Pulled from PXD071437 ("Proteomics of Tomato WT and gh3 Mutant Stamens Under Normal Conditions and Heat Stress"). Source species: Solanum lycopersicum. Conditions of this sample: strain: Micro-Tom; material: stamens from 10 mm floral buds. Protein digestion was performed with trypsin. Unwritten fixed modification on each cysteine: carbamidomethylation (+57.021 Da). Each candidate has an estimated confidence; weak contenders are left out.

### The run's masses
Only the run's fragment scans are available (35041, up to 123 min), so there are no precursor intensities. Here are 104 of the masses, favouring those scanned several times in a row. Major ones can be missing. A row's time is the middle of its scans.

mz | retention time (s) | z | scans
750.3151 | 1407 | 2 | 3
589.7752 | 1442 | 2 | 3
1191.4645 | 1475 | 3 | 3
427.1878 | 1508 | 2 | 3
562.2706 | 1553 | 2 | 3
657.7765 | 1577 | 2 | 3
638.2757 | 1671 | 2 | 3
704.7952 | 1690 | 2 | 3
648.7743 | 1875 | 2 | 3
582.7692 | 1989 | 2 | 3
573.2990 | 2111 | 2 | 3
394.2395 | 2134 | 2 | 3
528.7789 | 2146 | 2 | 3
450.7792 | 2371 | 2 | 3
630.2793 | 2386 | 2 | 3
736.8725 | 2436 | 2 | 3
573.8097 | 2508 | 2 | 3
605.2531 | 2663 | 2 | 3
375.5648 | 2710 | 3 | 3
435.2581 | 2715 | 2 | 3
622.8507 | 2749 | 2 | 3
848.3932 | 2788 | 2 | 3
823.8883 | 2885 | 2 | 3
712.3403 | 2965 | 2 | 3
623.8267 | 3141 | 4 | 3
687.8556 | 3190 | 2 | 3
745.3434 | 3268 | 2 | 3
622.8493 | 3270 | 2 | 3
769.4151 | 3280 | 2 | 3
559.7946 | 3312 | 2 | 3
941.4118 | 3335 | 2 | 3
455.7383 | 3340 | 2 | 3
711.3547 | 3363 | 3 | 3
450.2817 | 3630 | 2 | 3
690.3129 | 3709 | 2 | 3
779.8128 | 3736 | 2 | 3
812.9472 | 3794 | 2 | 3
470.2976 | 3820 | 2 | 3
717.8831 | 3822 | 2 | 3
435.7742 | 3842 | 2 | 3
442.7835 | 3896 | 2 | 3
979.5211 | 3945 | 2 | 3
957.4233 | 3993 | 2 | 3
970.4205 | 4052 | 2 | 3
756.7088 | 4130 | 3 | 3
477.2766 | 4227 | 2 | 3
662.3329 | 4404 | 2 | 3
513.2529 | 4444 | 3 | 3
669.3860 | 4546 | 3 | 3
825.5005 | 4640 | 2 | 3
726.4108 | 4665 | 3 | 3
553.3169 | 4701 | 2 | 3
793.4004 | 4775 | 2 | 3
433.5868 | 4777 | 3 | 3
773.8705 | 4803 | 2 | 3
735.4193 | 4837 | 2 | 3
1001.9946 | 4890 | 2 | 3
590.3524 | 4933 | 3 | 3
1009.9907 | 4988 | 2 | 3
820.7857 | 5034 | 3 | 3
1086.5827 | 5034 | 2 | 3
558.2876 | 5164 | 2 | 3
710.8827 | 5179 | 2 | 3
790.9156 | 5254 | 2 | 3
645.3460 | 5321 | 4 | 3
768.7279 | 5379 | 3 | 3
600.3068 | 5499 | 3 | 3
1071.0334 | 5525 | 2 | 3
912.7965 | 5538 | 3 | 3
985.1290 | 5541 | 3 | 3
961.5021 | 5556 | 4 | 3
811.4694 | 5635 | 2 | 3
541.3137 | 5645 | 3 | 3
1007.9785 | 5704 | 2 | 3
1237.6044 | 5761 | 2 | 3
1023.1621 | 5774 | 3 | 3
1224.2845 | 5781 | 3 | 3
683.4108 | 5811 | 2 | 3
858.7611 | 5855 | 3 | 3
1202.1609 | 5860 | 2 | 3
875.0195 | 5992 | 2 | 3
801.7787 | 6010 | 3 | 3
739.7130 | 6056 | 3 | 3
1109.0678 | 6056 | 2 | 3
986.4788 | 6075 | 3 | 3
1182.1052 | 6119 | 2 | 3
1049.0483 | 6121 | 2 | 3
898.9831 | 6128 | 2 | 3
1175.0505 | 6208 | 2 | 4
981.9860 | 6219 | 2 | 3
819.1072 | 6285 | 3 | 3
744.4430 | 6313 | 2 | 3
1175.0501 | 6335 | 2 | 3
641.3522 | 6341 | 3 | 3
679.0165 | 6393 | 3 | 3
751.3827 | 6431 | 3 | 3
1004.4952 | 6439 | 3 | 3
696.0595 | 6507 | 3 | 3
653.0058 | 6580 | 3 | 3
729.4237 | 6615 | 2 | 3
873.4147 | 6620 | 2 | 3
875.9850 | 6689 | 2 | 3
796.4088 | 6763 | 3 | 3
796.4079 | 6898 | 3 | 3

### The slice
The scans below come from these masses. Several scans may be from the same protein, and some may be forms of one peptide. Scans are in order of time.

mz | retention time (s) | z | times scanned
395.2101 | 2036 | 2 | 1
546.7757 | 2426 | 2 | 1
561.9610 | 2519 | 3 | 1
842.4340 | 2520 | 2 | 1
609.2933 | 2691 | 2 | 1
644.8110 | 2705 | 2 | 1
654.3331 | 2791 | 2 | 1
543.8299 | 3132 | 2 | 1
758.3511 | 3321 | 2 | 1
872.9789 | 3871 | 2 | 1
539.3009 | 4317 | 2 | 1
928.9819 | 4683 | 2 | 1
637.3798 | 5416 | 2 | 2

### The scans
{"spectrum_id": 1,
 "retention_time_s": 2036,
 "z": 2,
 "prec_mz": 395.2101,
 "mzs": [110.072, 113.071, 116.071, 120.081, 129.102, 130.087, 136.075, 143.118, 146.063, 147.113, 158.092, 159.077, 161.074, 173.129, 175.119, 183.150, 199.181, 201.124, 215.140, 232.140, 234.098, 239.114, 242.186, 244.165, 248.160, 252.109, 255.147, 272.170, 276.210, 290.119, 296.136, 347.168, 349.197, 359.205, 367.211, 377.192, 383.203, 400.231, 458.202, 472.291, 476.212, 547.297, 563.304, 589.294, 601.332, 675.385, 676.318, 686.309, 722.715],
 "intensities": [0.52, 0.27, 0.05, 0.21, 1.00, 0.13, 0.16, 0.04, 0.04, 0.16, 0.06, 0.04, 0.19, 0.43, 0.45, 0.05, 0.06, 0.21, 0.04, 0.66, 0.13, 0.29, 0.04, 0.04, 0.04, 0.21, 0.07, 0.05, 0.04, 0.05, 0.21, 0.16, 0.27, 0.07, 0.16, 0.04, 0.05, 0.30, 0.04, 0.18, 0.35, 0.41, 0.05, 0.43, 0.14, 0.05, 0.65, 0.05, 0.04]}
Assignment: LSIEDGR 99%
Protein: RRM domain-containing protein (A0A3Q7J5F6)
Fragment matches: 232.140 -> y2+, 175.119 -> y1+, 173.129 -> a2+, 589.294 -> y5+, 476.212 -> y4+, 201.124 -> b2+, 347.168 -> y3+, 158.092 -> y1-NH3+, 458.202 -> y4-H2O+

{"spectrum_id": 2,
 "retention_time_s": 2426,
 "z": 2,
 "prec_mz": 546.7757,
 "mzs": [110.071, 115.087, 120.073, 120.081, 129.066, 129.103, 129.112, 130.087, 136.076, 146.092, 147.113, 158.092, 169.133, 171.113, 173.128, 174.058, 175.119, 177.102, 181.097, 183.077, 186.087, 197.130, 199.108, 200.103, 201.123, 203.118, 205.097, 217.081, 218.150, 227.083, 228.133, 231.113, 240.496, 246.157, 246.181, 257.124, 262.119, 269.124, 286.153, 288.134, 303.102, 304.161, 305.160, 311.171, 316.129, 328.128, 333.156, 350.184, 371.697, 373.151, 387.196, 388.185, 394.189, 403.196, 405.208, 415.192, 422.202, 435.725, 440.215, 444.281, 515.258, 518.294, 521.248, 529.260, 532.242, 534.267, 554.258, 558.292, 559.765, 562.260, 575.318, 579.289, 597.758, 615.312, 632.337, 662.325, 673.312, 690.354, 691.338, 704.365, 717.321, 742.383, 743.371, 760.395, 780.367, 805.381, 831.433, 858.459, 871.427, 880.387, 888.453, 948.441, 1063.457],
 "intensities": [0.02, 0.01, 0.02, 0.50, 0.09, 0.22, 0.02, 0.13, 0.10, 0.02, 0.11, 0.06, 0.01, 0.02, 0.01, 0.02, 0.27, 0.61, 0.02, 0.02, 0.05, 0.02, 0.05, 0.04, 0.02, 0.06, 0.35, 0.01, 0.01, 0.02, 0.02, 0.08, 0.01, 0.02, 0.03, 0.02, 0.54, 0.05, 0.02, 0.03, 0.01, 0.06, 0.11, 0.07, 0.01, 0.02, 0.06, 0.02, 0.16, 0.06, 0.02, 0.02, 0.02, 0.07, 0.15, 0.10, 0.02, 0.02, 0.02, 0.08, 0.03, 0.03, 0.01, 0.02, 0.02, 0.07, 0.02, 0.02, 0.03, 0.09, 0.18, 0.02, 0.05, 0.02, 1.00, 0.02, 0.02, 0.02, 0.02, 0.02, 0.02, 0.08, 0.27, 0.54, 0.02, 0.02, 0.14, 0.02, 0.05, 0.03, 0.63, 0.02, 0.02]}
Assignment: GFGAQGGLTER 99%
Protein: PII-like protein (GLB1, Q6T2D2)
Fragment matches: 632.337 -> y6+, 888.453 -> y9+, 177.102 -> a2+, 760.395 -> y7+, 262.119 -> b3+, 120.081 -> imm F, 205.097 -> b2+, 743.371 -> y7-NH3+, 175.119 -> y1+, 575.318 -> y5+, 371.697 -> y7-H2O++, 405.208 -> y3+, 831.433 -> y8+, 305.160 -> a4+, 129.066 -> GA internal, 742.383 -> y7-H2O+, 333.156 -> b4+, 158.092 -> y1-NH3+, 304.161 -> y2+, 871.427 -> y9-NH3+, 186.087 -> QG internal, 200.103 -> AQ internal, 518.294 -> y4+, 171.113 -> GL internal, 129.112 -> imm R, 286.153 -> y2-H2O+, 615.312 -> y6-NH3+, 387.196 -> y3-H2O+, 388.185 -> y3-NH3+, 228.133 -> GGL internal, 257.124 -> GAQ internal, 435.725 -> y9-H2O++, 558.292 -> y5-NH3+

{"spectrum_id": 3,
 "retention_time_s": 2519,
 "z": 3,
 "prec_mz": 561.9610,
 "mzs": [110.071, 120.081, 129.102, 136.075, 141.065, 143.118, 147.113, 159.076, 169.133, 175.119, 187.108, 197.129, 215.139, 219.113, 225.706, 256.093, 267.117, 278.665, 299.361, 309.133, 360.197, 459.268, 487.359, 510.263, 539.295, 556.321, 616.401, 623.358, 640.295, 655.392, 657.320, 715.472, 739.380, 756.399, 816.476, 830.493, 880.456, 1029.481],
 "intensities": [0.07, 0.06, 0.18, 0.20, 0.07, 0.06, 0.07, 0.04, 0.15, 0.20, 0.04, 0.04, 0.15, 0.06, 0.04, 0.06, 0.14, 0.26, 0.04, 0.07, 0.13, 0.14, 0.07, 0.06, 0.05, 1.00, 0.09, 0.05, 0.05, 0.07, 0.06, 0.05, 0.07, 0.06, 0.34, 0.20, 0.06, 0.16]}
Assignment: KLEDNGVGTDVPVANR 90%
Protein: RRM domain-containing protein (A0A3Q7J5F6)
Fragment matches: 556.321 -> y5+, 278.665 -> y5++, 175.119 -> y1+, 1029.481 -> b10+, 169.133 -> VP-CO internal, 459.268 -> y4+, 360.197 -> y3+, 141.065 -> GT-H2O internal, 655.392 -> y6+, 756.399 -> b7+, 657.320 -> b6+, 539.295 -> y5-NH3+, 640.295 -> b6-NH3+, 159.076 -> GT internal, 197.129 -> VP internal

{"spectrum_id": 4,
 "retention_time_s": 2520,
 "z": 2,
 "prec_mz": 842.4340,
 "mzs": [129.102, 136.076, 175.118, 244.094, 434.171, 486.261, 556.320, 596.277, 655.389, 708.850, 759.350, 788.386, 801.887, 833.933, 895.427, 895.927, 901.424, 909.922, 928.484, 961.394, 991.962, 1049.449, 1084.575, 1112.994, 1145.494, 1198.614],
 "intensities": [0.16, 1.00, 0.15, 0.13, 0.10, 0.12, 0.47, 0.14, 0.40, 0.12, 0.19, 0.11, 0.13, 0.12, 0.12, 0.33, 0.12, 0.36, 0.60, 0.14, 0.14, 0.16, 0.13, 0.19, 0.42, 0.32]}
The same neutral mass as scan 3, in a different charge state and at about the same time. Recurring here: that scan's y1+, y5+ and y6+.
Assignment: KLEDNGVGTDVPVANR 90%
Protein: RRM domain-containing protein (A0A3Q7J5F6)
Fragment matches: 928.484 -> y9+, 556.320 -> y5+, 655.389 -> y6+, 1198.614 -> y12+, 175.118 -> y1+, 1084.575 -> y11+, 486.261 -> b4+

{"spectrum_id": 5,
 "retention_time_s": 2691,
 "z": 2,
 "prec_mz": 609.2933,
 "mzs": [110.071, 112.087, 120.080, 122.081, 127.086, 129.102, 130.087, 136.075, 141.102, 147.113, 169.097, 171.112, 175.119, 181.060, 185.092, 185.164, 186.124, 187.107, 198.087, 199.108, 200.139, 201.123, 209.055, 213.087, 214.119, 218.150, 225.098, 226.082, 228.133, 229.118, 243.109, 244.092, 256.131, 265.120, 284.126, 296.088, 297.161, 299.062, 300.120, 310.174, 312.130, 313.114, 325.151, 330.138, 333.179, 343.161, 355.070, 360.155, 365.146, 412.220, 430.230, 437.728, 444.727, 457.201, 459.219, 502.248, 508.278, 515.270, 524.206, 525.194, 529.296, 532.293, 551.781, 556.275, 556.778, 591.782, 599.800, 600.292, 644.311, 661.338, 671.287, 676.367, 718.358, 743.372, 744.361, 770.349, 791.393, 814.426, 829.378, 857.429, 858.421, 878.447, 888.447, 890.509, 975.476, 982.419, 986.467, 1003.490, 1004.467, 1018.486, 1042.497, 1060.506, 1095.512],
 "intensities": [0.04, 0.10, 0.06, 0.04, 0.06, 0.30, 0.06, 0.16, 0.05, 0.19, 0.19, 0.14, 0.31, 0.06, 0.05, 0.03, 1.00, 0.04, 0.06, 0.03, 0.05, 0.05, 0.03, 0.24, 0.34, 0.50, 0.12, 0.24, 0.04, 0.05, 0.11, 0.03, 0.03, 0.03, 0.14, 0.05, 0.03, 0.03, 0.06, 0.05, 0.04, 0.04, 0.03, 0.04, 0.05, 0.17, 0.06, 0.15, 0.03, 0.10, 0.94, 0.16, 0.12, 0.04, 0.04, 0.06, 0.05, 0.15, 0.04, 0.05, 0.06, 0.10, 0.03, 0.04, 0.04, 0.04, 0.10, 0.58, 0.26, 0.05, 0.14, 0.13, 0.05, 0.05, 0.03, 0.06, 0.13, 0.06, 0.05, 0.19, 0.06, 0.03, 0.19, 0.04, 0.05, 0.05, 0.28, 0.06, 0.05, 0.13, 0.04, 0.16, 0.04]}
Assignment: QNSPDFVPDAK 99%
Protein: PII-like protein (GLB1, Q6T2D2)
Fragment matches: 430.230 -> y4+, 600.292 -> precursor-H2O++, 218.150 -> y2+, 129.102 -> y1-H2O+, 226.082 -> b2-NH3+, 147.113 -> y1+, 888.447 -> y8+, 360.155 -> PDF internal, 284.126 -> PDA internal, 791.393 -> y7+, 676.367 -> y6+, 444.727 -> y8++, 225.098 -> b2-H2O+, 243.109 -> b2+, 412.220 -> y4-H2O+, 529.296 -> y5+, 300.120 -> SPD internal, 120.080 -> imm F, 770.349 -> b7-H2O+, 130.087 -> y1-NH3+, 982.419 -> b9-H2O+, 201.123 -> y2-NH3+, 200.139 -> y2-H2O+, 333.179 -> y3+, 975.476 -> y9+, 525.194 -> b5-NH3+, 312.130 -> b3-H2O+, 313.114 -> b3-NH3+, 330.138 -> b3+, 556.275 -> PDFVP internal, 524.206 -> b5-H2O+

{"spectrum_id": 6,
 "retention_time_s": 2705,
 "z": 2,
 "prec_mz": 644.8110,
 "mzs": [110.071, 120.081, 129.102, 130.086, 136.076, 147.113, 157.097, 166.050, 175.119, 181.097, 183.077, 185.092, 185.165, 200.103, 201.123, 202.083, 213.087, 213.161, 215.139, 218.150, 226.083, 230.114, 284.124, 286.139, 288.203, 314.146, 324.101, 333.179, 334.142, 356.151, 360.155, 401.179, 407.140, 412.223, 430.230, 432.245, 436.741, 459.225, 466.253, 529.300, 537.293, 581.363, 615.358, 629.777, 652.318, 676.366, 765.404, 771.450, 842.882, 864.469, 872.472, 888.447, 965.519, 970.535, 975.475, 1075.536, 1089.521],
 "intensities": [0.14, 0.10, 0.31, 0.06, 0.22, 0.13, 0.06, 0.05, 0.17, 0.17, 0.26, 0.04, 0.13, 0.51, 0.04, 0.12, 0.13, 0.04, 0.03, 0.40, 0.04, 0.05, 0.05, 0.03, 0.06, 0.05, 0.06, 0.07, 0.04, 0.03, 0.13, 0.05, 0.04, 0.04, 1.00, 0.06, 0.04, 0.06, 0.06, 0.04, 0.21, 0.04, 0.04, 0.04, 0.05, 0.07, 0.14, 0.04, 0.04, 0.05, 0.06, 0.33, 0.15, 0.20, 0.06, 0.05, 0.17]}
Against scan 5, the neutral mass is about 71.04 Da heavier. Recurring here: that scan's y1+, y2+, y3+, y4+, y5+, y6+, y8+ and y9+. Moved by the same mass: scan 5's b2+ to 314.146 (b3+ here), b3+ to 401.179 (b4+ here).
Assignment: AQNSPDFVPDAK 99%
Protein: PII-like protein (GLB1, Q6T2D2)
Fragment matches: 430.230 -> y4+, 200.103 -> b2+, 218.150 -> y2+, 888.447 -> y8+, 129.102 -> y1-H2O+, 183.077 -> b2-NH3+, 1089.521 -> y10+, 147.113 -> y1+, 213.087 -> PD internal, 360.155 -> PDF internal, 202.083 -> NS internal, 120.081 -> imm F, 333.179 -> y3+, 676.366 -> y6+, 459.225 -> PDFV internal, 157.097 -> SP-CO internal, 130.086 -> y1-NH3+, 975.475 -> y9+, 314.146 -> b3+, 284.124 -> PDA internal, 401.179 -> b4+, 529.300 -> y5+, 412.223 -> y4-H2O+, 185.092 -> SP internal, 201.123 -> y2-NH3+

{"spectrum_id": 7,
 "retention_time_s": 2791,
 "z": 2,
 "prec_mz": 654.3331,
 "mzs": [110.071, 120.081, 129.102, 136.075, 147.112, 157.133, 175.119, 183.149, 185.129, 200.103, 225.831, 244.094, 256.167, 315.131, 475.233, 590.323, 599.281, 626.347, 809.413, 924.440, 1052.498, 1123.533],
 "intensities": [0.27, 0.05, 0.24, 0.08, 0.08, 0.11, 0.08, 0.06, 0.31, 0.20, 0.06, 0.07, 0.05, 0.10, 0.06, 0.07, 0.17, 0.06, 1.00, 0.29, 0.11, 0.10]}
Assignment: LAAQDPISYSSR 99%
Protein: EF-hand domain-containing protein (A0A3Q7FY73)
Fragment matches: 809.413 -> y7+, 185.129 -> b2+, 924.440 -> y8+, 200.103 -> AQ internal, 599.281 -> y5+, 157.133 -> a2+, 1052.498 -> y9+, 315.131 -> AQD internal, 1123.533 -> y10+, 136.075 -> imm Y, 175.119 -> y1+, 244.094 -> QD internal, 256.167 -> b3+

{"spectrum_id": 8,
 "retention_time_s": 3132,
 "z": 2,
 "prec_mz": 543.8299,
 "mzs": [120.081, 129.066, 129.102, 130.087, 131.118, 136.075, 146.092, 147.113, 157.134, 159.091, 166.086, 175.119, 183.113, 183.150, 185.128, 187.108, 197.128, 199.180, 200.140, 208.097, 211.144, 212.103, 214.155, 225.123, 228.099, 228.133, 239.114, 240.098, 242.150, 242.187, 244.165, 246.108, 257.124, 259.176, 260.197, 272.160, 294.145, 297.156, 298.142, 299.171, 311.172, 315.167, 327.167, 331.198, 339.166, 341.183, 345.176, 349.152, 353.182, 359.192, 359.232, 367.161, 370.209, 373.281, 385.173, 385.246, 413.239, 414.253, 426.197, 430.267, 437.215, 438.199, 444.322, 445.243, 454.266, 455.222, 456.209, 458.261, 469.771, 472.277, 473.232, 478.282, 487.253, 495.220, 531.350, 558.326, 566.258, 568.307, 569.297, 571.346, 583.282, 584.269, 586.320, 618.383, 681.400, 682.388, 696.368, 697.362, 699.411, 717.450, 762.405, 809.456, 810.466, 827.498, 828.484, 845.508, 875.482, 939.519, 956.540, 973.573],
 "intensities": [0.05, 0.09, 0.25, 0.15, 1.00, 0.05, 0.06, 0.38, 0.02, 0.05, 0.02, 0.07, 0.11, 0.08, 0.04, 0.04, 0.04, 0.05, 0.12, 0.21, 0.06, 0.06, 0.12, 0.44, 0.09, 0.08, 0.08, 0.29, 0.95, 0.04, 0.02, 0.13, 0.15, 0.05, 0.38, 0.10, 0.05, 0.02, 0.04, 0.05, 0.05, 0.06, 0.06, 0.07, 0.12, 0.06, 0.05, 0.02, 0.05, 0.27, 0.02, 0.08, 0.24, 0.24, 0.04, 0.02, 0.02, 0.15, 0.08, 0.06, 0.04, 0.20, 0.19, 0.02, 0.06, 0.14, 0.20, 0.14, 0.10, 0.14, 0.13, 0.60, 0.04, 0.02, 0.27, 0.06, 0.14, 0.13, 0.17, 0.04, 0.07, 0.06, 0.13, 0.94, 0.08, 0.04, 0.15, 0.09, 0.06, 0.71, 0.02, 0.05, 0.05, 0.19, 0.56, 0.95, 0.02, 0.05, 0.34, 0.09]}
Assignment: IQQVSSALLK 99%
Protein: PII-like protein (GLB1, Q6T2D2)
Fragment matches: 242.150 -> b2+, 845.508 -> y8+, 618.383 -> y6+, 717.450 -> y7+, 478.282 -> y9-H2O++, 828.484 -> y8-NH3+, 225.123 -> b2-NH3+, 147.113 -> y1+, 260.197 -> y2+, 956.540 -> y9-NH3+, 531.350 -> y5+, 359.192 -> SSAL internal, 129.102 -> y1-H2O+, 373.281 -> y3+, 370.209 -> b3+, 827.498 -> y8-H2O+, 444.322 -> y4+, 696.368 -> b7-H2O+, 257.124 -> QQ internal, 414.253 -> y8-H2O++, 130.087 -> y1-NH3+, 246.108 -> SSA internal, 214.155 -> a2+, 200.140 -> QV-CO internal, 272.160 -> SAL internal, 973.573 -> y9+, 228.099 -> SSA-H2O internal, 228.133 -> QV internal, 315.167 -> QVS internal, 809.456 -> b8-H2O+, 353.182 -> b3-NH3+, 345.176 -> VSSA internal, 185.128 -> AL internal, 187.108 -> VS internal, 242.187 -> y2-H2O+, 385.246 -> SALL internal, 297.156 -> QVS-H2O internal, 359.232 -> y7++, 157.134 -> AL-CO internal

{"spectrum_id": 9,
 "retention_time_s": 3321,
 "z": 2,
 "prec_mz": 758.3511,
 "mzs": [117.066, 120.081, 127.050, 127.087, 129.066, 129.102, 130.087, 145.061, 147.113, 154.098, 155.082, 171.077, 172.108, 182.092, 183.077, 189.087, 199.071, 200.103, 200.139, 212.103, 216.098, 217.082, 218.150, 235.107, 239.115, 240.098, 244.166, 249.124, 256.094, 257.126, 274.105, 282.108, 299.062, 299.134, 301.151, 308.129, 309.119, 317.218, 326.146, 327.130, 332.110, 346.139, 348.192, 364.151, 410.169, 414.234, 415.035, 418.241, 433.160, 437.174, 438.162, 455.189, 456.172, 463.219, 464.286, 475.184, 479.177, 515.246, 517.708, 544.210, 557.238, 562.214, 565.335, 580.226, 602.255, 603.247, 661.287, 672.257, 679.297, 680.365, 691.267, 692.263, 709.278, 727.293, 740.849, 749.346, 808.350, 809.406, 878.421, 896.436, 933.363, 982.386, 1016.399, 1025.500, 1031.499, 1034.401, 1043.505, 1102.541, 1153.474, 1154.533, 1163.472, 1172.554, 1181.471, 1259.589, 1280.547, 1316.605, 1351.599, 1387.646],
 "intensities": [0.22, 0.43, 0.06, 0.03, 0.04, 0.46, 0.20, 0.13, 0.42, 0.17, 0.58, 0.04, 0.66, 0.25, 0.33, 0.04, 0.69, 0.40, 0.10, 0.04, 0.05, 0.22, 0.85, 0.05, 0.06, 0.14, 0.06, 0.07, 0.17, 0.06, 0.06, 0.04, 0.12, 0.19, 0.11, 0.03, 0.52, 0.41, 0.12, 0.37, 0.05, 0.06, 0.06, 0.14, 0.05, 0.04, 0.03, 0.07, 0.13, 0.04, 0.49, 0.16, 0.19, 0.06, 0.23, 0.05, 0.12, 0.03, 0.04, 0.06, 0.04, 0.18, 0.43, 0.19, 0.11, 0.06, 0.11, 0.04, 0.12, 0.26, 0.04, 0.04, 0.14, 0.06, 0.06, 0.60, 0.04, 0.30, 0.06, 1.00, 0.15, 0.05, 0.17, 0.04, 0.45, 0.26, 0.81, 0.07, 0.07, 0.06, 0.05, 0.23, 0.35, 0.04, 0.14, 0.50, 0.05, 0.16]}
Assignment: QAGSEFSEDTFVAK 99%
Protein: PII-like protein (GLB1, Q6T2D2)
Fragment matches: 896.436 -> y8+, 218.150 -> y2+, 1043.505 -> y9+, 199.071 -> SE-H2O internal, 172.108 -> a2+, 749.346 -> precursor-H2O++, 1316.605 -> y12+, 129.102 -> y1-H2O+, 120.081 -> imm F, 565.335 -> y5+, 147.113 -> y1+, 317.218 -> y3+, 200.103 -> b2+, 327.130 -> b4-NH3+, 1181.471 -> b11-H2O+, 183.077 -> b2-NH3+, 809.406 -> y7+, 680.365 -> y6+, 1034.401 -> b10-H2O+, 182.092 -> b2-H2O+, 464.286 -> y4+, 1172.554 -> y10+, 217.082 -> SE internal, 117.066 -> GS-CO internal, 130.087 -> y1-NH3+, 456.172 -> b5-NH3+, 256.094 -> GSE-H2O internal, 1387.646 -> y13+, 455.189 -> b5-H2O+, 933.363 -> b9-H2O+, 364.151 -> SEF internal, 1280.547 -> b12-H2O+, 240.098 -> b3-NH3+, 433.160 -> SEDT internal, 145.061 -> GS internal, 326.146 -> b4-H2O+, 479.177 -> FSED internal, 602.255 -> b6-H2O+, 200.139 -> y2-H2O+, 249.124 -> TF internal, 127.050 -> GS-H2O internal, 346.139 -> SEF-H2O internal, 463.219 -> DTFV internal, 878.421 -> y8-H2O+, 239.115 -> b3-H2O+, 348.192 -> TFV internal, 603.247 -> b6-NH3+, 1154.533 -> y10-H2O+, 257.126 -> b3+, 274.105 -> GSE internal, 332.110 -> SED internal, 1351.599 -> b13-H2O+, 235.107 -> FS internal, 216.098 -> AGS internal, 1259.589 -> y11+, 189.087 -> SE-CO internal, 1025.500 -> y9-H2O+, 129.066 -> AG internal

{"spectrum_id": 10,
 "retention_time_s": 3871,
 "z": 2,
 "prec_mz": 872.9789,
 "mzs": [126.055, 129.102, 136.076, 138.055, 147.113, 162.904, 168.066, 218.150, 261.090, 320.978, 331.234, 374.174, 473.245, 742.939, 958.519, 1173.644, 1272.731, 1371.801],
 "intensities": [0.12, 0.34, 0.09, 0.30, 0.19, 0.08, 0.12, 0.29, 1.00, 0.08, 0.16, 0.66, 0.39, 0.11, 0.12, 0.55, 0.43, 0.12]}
Assignment: MEIVVSKDQVEGVIAK 65% or MEIVVSKDQVEGVLAK 30%
The I/L forms fit the peaks equally well.
Protein: PII-like protein (GLB1, Q6T2D2)
Fragment matches (first sequence): 261.090 -> b2+, 374.174 -> b3+, 1173.644 -> y11+, 1272.731 -> y12+, 473.245 -> b4+, 129.102 -> y1-H2O+, 218.150 -> y2+, 147.113 -> y1+, 331.234 -> y3+, 958.519 -> y9+, 1371.801 -> y13+, 742.939 -> y14++

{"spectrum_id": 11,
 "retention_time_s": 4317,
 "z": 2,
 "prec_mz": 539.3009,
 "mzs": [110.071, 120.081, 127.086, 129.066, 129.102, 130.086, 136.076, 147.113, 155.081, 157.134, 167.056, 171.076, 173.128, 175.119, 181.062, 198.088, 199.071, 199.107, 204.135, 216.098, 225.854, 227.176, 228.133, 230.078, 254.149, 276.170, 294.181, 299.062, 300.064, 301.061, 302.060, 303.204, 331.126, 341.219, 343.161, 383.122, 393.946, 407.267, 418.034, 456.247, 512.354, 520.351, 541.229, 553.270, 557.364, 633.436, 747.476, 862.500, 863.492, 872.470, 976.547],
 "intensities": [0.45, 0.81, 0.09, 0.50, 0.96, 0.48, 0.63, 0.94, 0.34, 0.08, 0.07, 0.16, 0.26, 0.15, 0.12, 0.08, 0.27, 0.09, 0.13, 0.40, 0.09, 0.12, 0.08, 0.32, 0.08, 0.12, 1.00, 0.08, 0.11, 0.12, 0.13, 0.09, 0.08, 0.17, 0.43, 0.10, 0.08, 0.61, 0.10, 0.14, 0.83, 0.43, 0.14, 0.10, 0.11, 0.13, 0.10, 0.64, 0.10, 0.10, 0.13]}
Assignment: TNDNLLLFK 99%
Protein: Prolyl endopeptidase (A0A3Q7EYH9)
Fragment matches: 294.181 -> y2+, 129.102 -> y1-H2O+, 147.113 -> y1+, 120.081 -> imm F, 862.500 -> y7+, 407.267 -> y3+, 130.086 -> y1-NH3+, 343.161 -> DNL internal, 520.351 -> y4+, 216.098 -> b2+, 230.078 -> ND internal, 199.071 -> b2-NH3+, 341.219 -> NLL internal, 456.247 -> DNLL internal, 541.229 -> b5-NH3+, 633.436 -> y5+, 976.547 -> y8+, 227.176 -> LL internal, 276.170 -> y2-H2O+, 747.476 -> y6+, 228.133 -> NL internal, 331.126 -> b3+, 198.088 -> b2-H2O+

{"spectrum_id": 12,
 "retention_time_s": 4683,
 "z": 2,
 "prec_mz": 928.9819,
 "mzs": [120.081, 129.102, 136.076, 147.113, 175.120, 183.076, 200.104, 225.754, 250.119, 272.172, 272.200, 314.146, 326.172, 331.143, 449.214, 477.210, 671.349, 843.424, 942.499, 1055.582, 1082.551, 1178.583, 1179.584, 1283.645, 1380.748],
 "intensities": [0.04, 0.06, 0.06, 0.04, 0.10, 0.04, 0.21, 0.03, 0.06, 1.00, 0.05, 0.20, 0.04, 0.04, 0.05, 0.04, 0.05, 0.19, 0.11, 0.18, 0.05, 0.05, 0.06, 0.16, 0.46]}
Assignment: AQNYPDILVTAGLNDPR 99%
Protein: Prolyl endopeptidase (A0A3Q7EYH9)
Fragment matches: 272.172 -> y2+, 1380.748 -> y13+, 200.104 -> b2+, 314.146 -> b3+, 843.424 -> y8+, 1055.582 -> y10+, 942.499 -> y9+, 175.120 -> y1+, 136.076 -> imm Y, 671.349 -> y6+, 449.214 -> a4+, 326.172 -> PDI internal, 477.210 -> b4+, 183.076 -> b2-NH3+

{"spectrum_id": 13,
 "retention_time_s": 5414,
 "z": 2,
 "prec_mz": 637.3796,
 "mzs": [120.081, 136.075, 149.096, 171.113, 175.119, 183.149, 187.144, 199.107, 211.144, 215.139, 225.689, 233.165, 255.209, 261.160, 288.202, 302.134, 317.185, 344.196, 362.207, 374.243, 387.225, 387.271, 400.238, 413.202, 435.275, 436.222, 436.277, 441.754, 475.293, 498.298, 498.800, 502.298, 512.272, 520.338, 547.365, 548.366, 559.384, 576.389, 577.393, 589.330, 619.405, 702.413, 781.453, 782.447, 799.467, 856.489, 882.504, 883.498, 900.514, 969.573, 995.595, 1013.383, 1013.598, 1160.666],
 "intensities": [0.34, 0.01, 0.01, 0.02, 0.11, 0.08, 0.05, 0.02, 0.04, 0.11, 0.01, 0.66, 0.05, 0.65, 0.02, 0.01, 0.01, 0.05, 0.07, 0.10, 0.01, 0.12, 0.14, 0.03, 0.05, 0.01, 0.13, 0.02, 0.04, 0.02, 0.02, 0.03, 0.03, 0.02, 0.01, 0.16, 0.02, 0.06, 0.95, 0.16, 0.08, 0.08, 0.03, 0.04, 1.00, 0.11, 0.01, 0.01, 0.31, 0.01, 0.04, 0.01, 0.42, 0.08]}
Assignment: IFLTPISDVIR 99%
Protein: PII-like protein (GLB1, Q6T2D2)
Fragment matches: 799.467 -> y7+, 233.165 -> a2+, 261.160 -> b2+, 1013.598 -> y9+, 120.081 -> imm F, 900.514 -> y8+, 589.330 -> y5+, 400.238 -> y7++, 387.271 -> y3+, 175.119 -> y1+, 215.139 -> LT internal, 374.243 -> b3+, 183.149 -> PI-CO internal, 702.413 -> y6+, 1160.666 -> y10+, 362.207 -> FLT internal, 344.196 -> FLT-H2O internal, 187.144 -> LT-CO internal, 782.447 -> y7-NH3+, 475.293 -> b4+, 995.595 -> y9-H2O+, 211.144 -> PI internal, 512.272 -> PISDV internal, 413.202 -> PISD internal, 781.453 -> y7-H2O+, 502.298 -> y4+, 441.754 -> y8-H2O++, 288.202 -> y2+, 498.800 -> y9-H2O++ isotope, 199.107 -> TP internal, 498.298 -> y9-H2O++, 171.113 -> TP-CO internal, 302.134 -> SDV internal, 882.504 -> y8-H2O+

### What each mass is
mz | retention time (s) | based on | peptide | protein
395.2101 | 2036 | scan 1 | LSIEDGR | RRM domain-containing protein (A0A3Q7J5F6)
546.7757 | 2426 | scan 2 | GFGAQGGLTER | GLB1
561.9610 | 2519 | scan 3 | KLEDNGVGTDVPVANR | RRM domain-containing protein (A0A3Q7J5F6)
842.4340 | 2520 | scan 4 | KLEDNGVGTDVPVANR | RRM domain-containing protein (A0A3Q7J5F6)
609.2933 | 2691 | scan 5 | QNSPDFVPDAK | GLB1
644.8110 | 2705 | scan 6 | AQNSPDFVPDAK | GLB1
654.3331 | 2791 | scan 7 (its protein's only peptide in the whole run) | LAAQDPISYSSR | EF-hand domain-containing protein (A0A3Q7FY73) (rests on one peptide)
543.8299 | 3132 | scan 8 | IQQVSSALLK | GLB1
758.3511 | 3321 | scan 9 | QAGSEFSEDTFVAK | GLB1
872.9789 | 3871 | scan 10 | MEIVVSKDQVEGVIAK (I or L uncertain) | GLB1
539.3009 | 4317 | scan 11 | TNDNLLLFK | Prolyl endopeptidase (A0A3Q7EYH9)
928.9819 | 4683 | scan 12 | AQNYPDILVTAGLNDPR | Prolyl endopeptidase (A0A3Q7EYH9)
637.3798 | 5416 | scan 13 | IFLTPISDVIR | GLB1

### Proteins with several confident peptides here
- Scans 1, 3 and 4: 2 peptides of RRM domain-containing protein (A0A3Q7J5F6). These scans cover residues 8-30 of its 494 residues.
- Scans 2, 5, 6, 8, 9, 10 and 13: 7 peptides of PII-like protein (GLB1, Q6T2D2). These scans cover residues 59-70, 83-92, 105-129, 132-147 and 162-172 of its 199 residues.
- Scans 11 and 12: 2 peptides of Prolyl endopeptidase (A0A3Q7EYH9). These scans cover residues 116-132 and 150-158 of its 197 residues.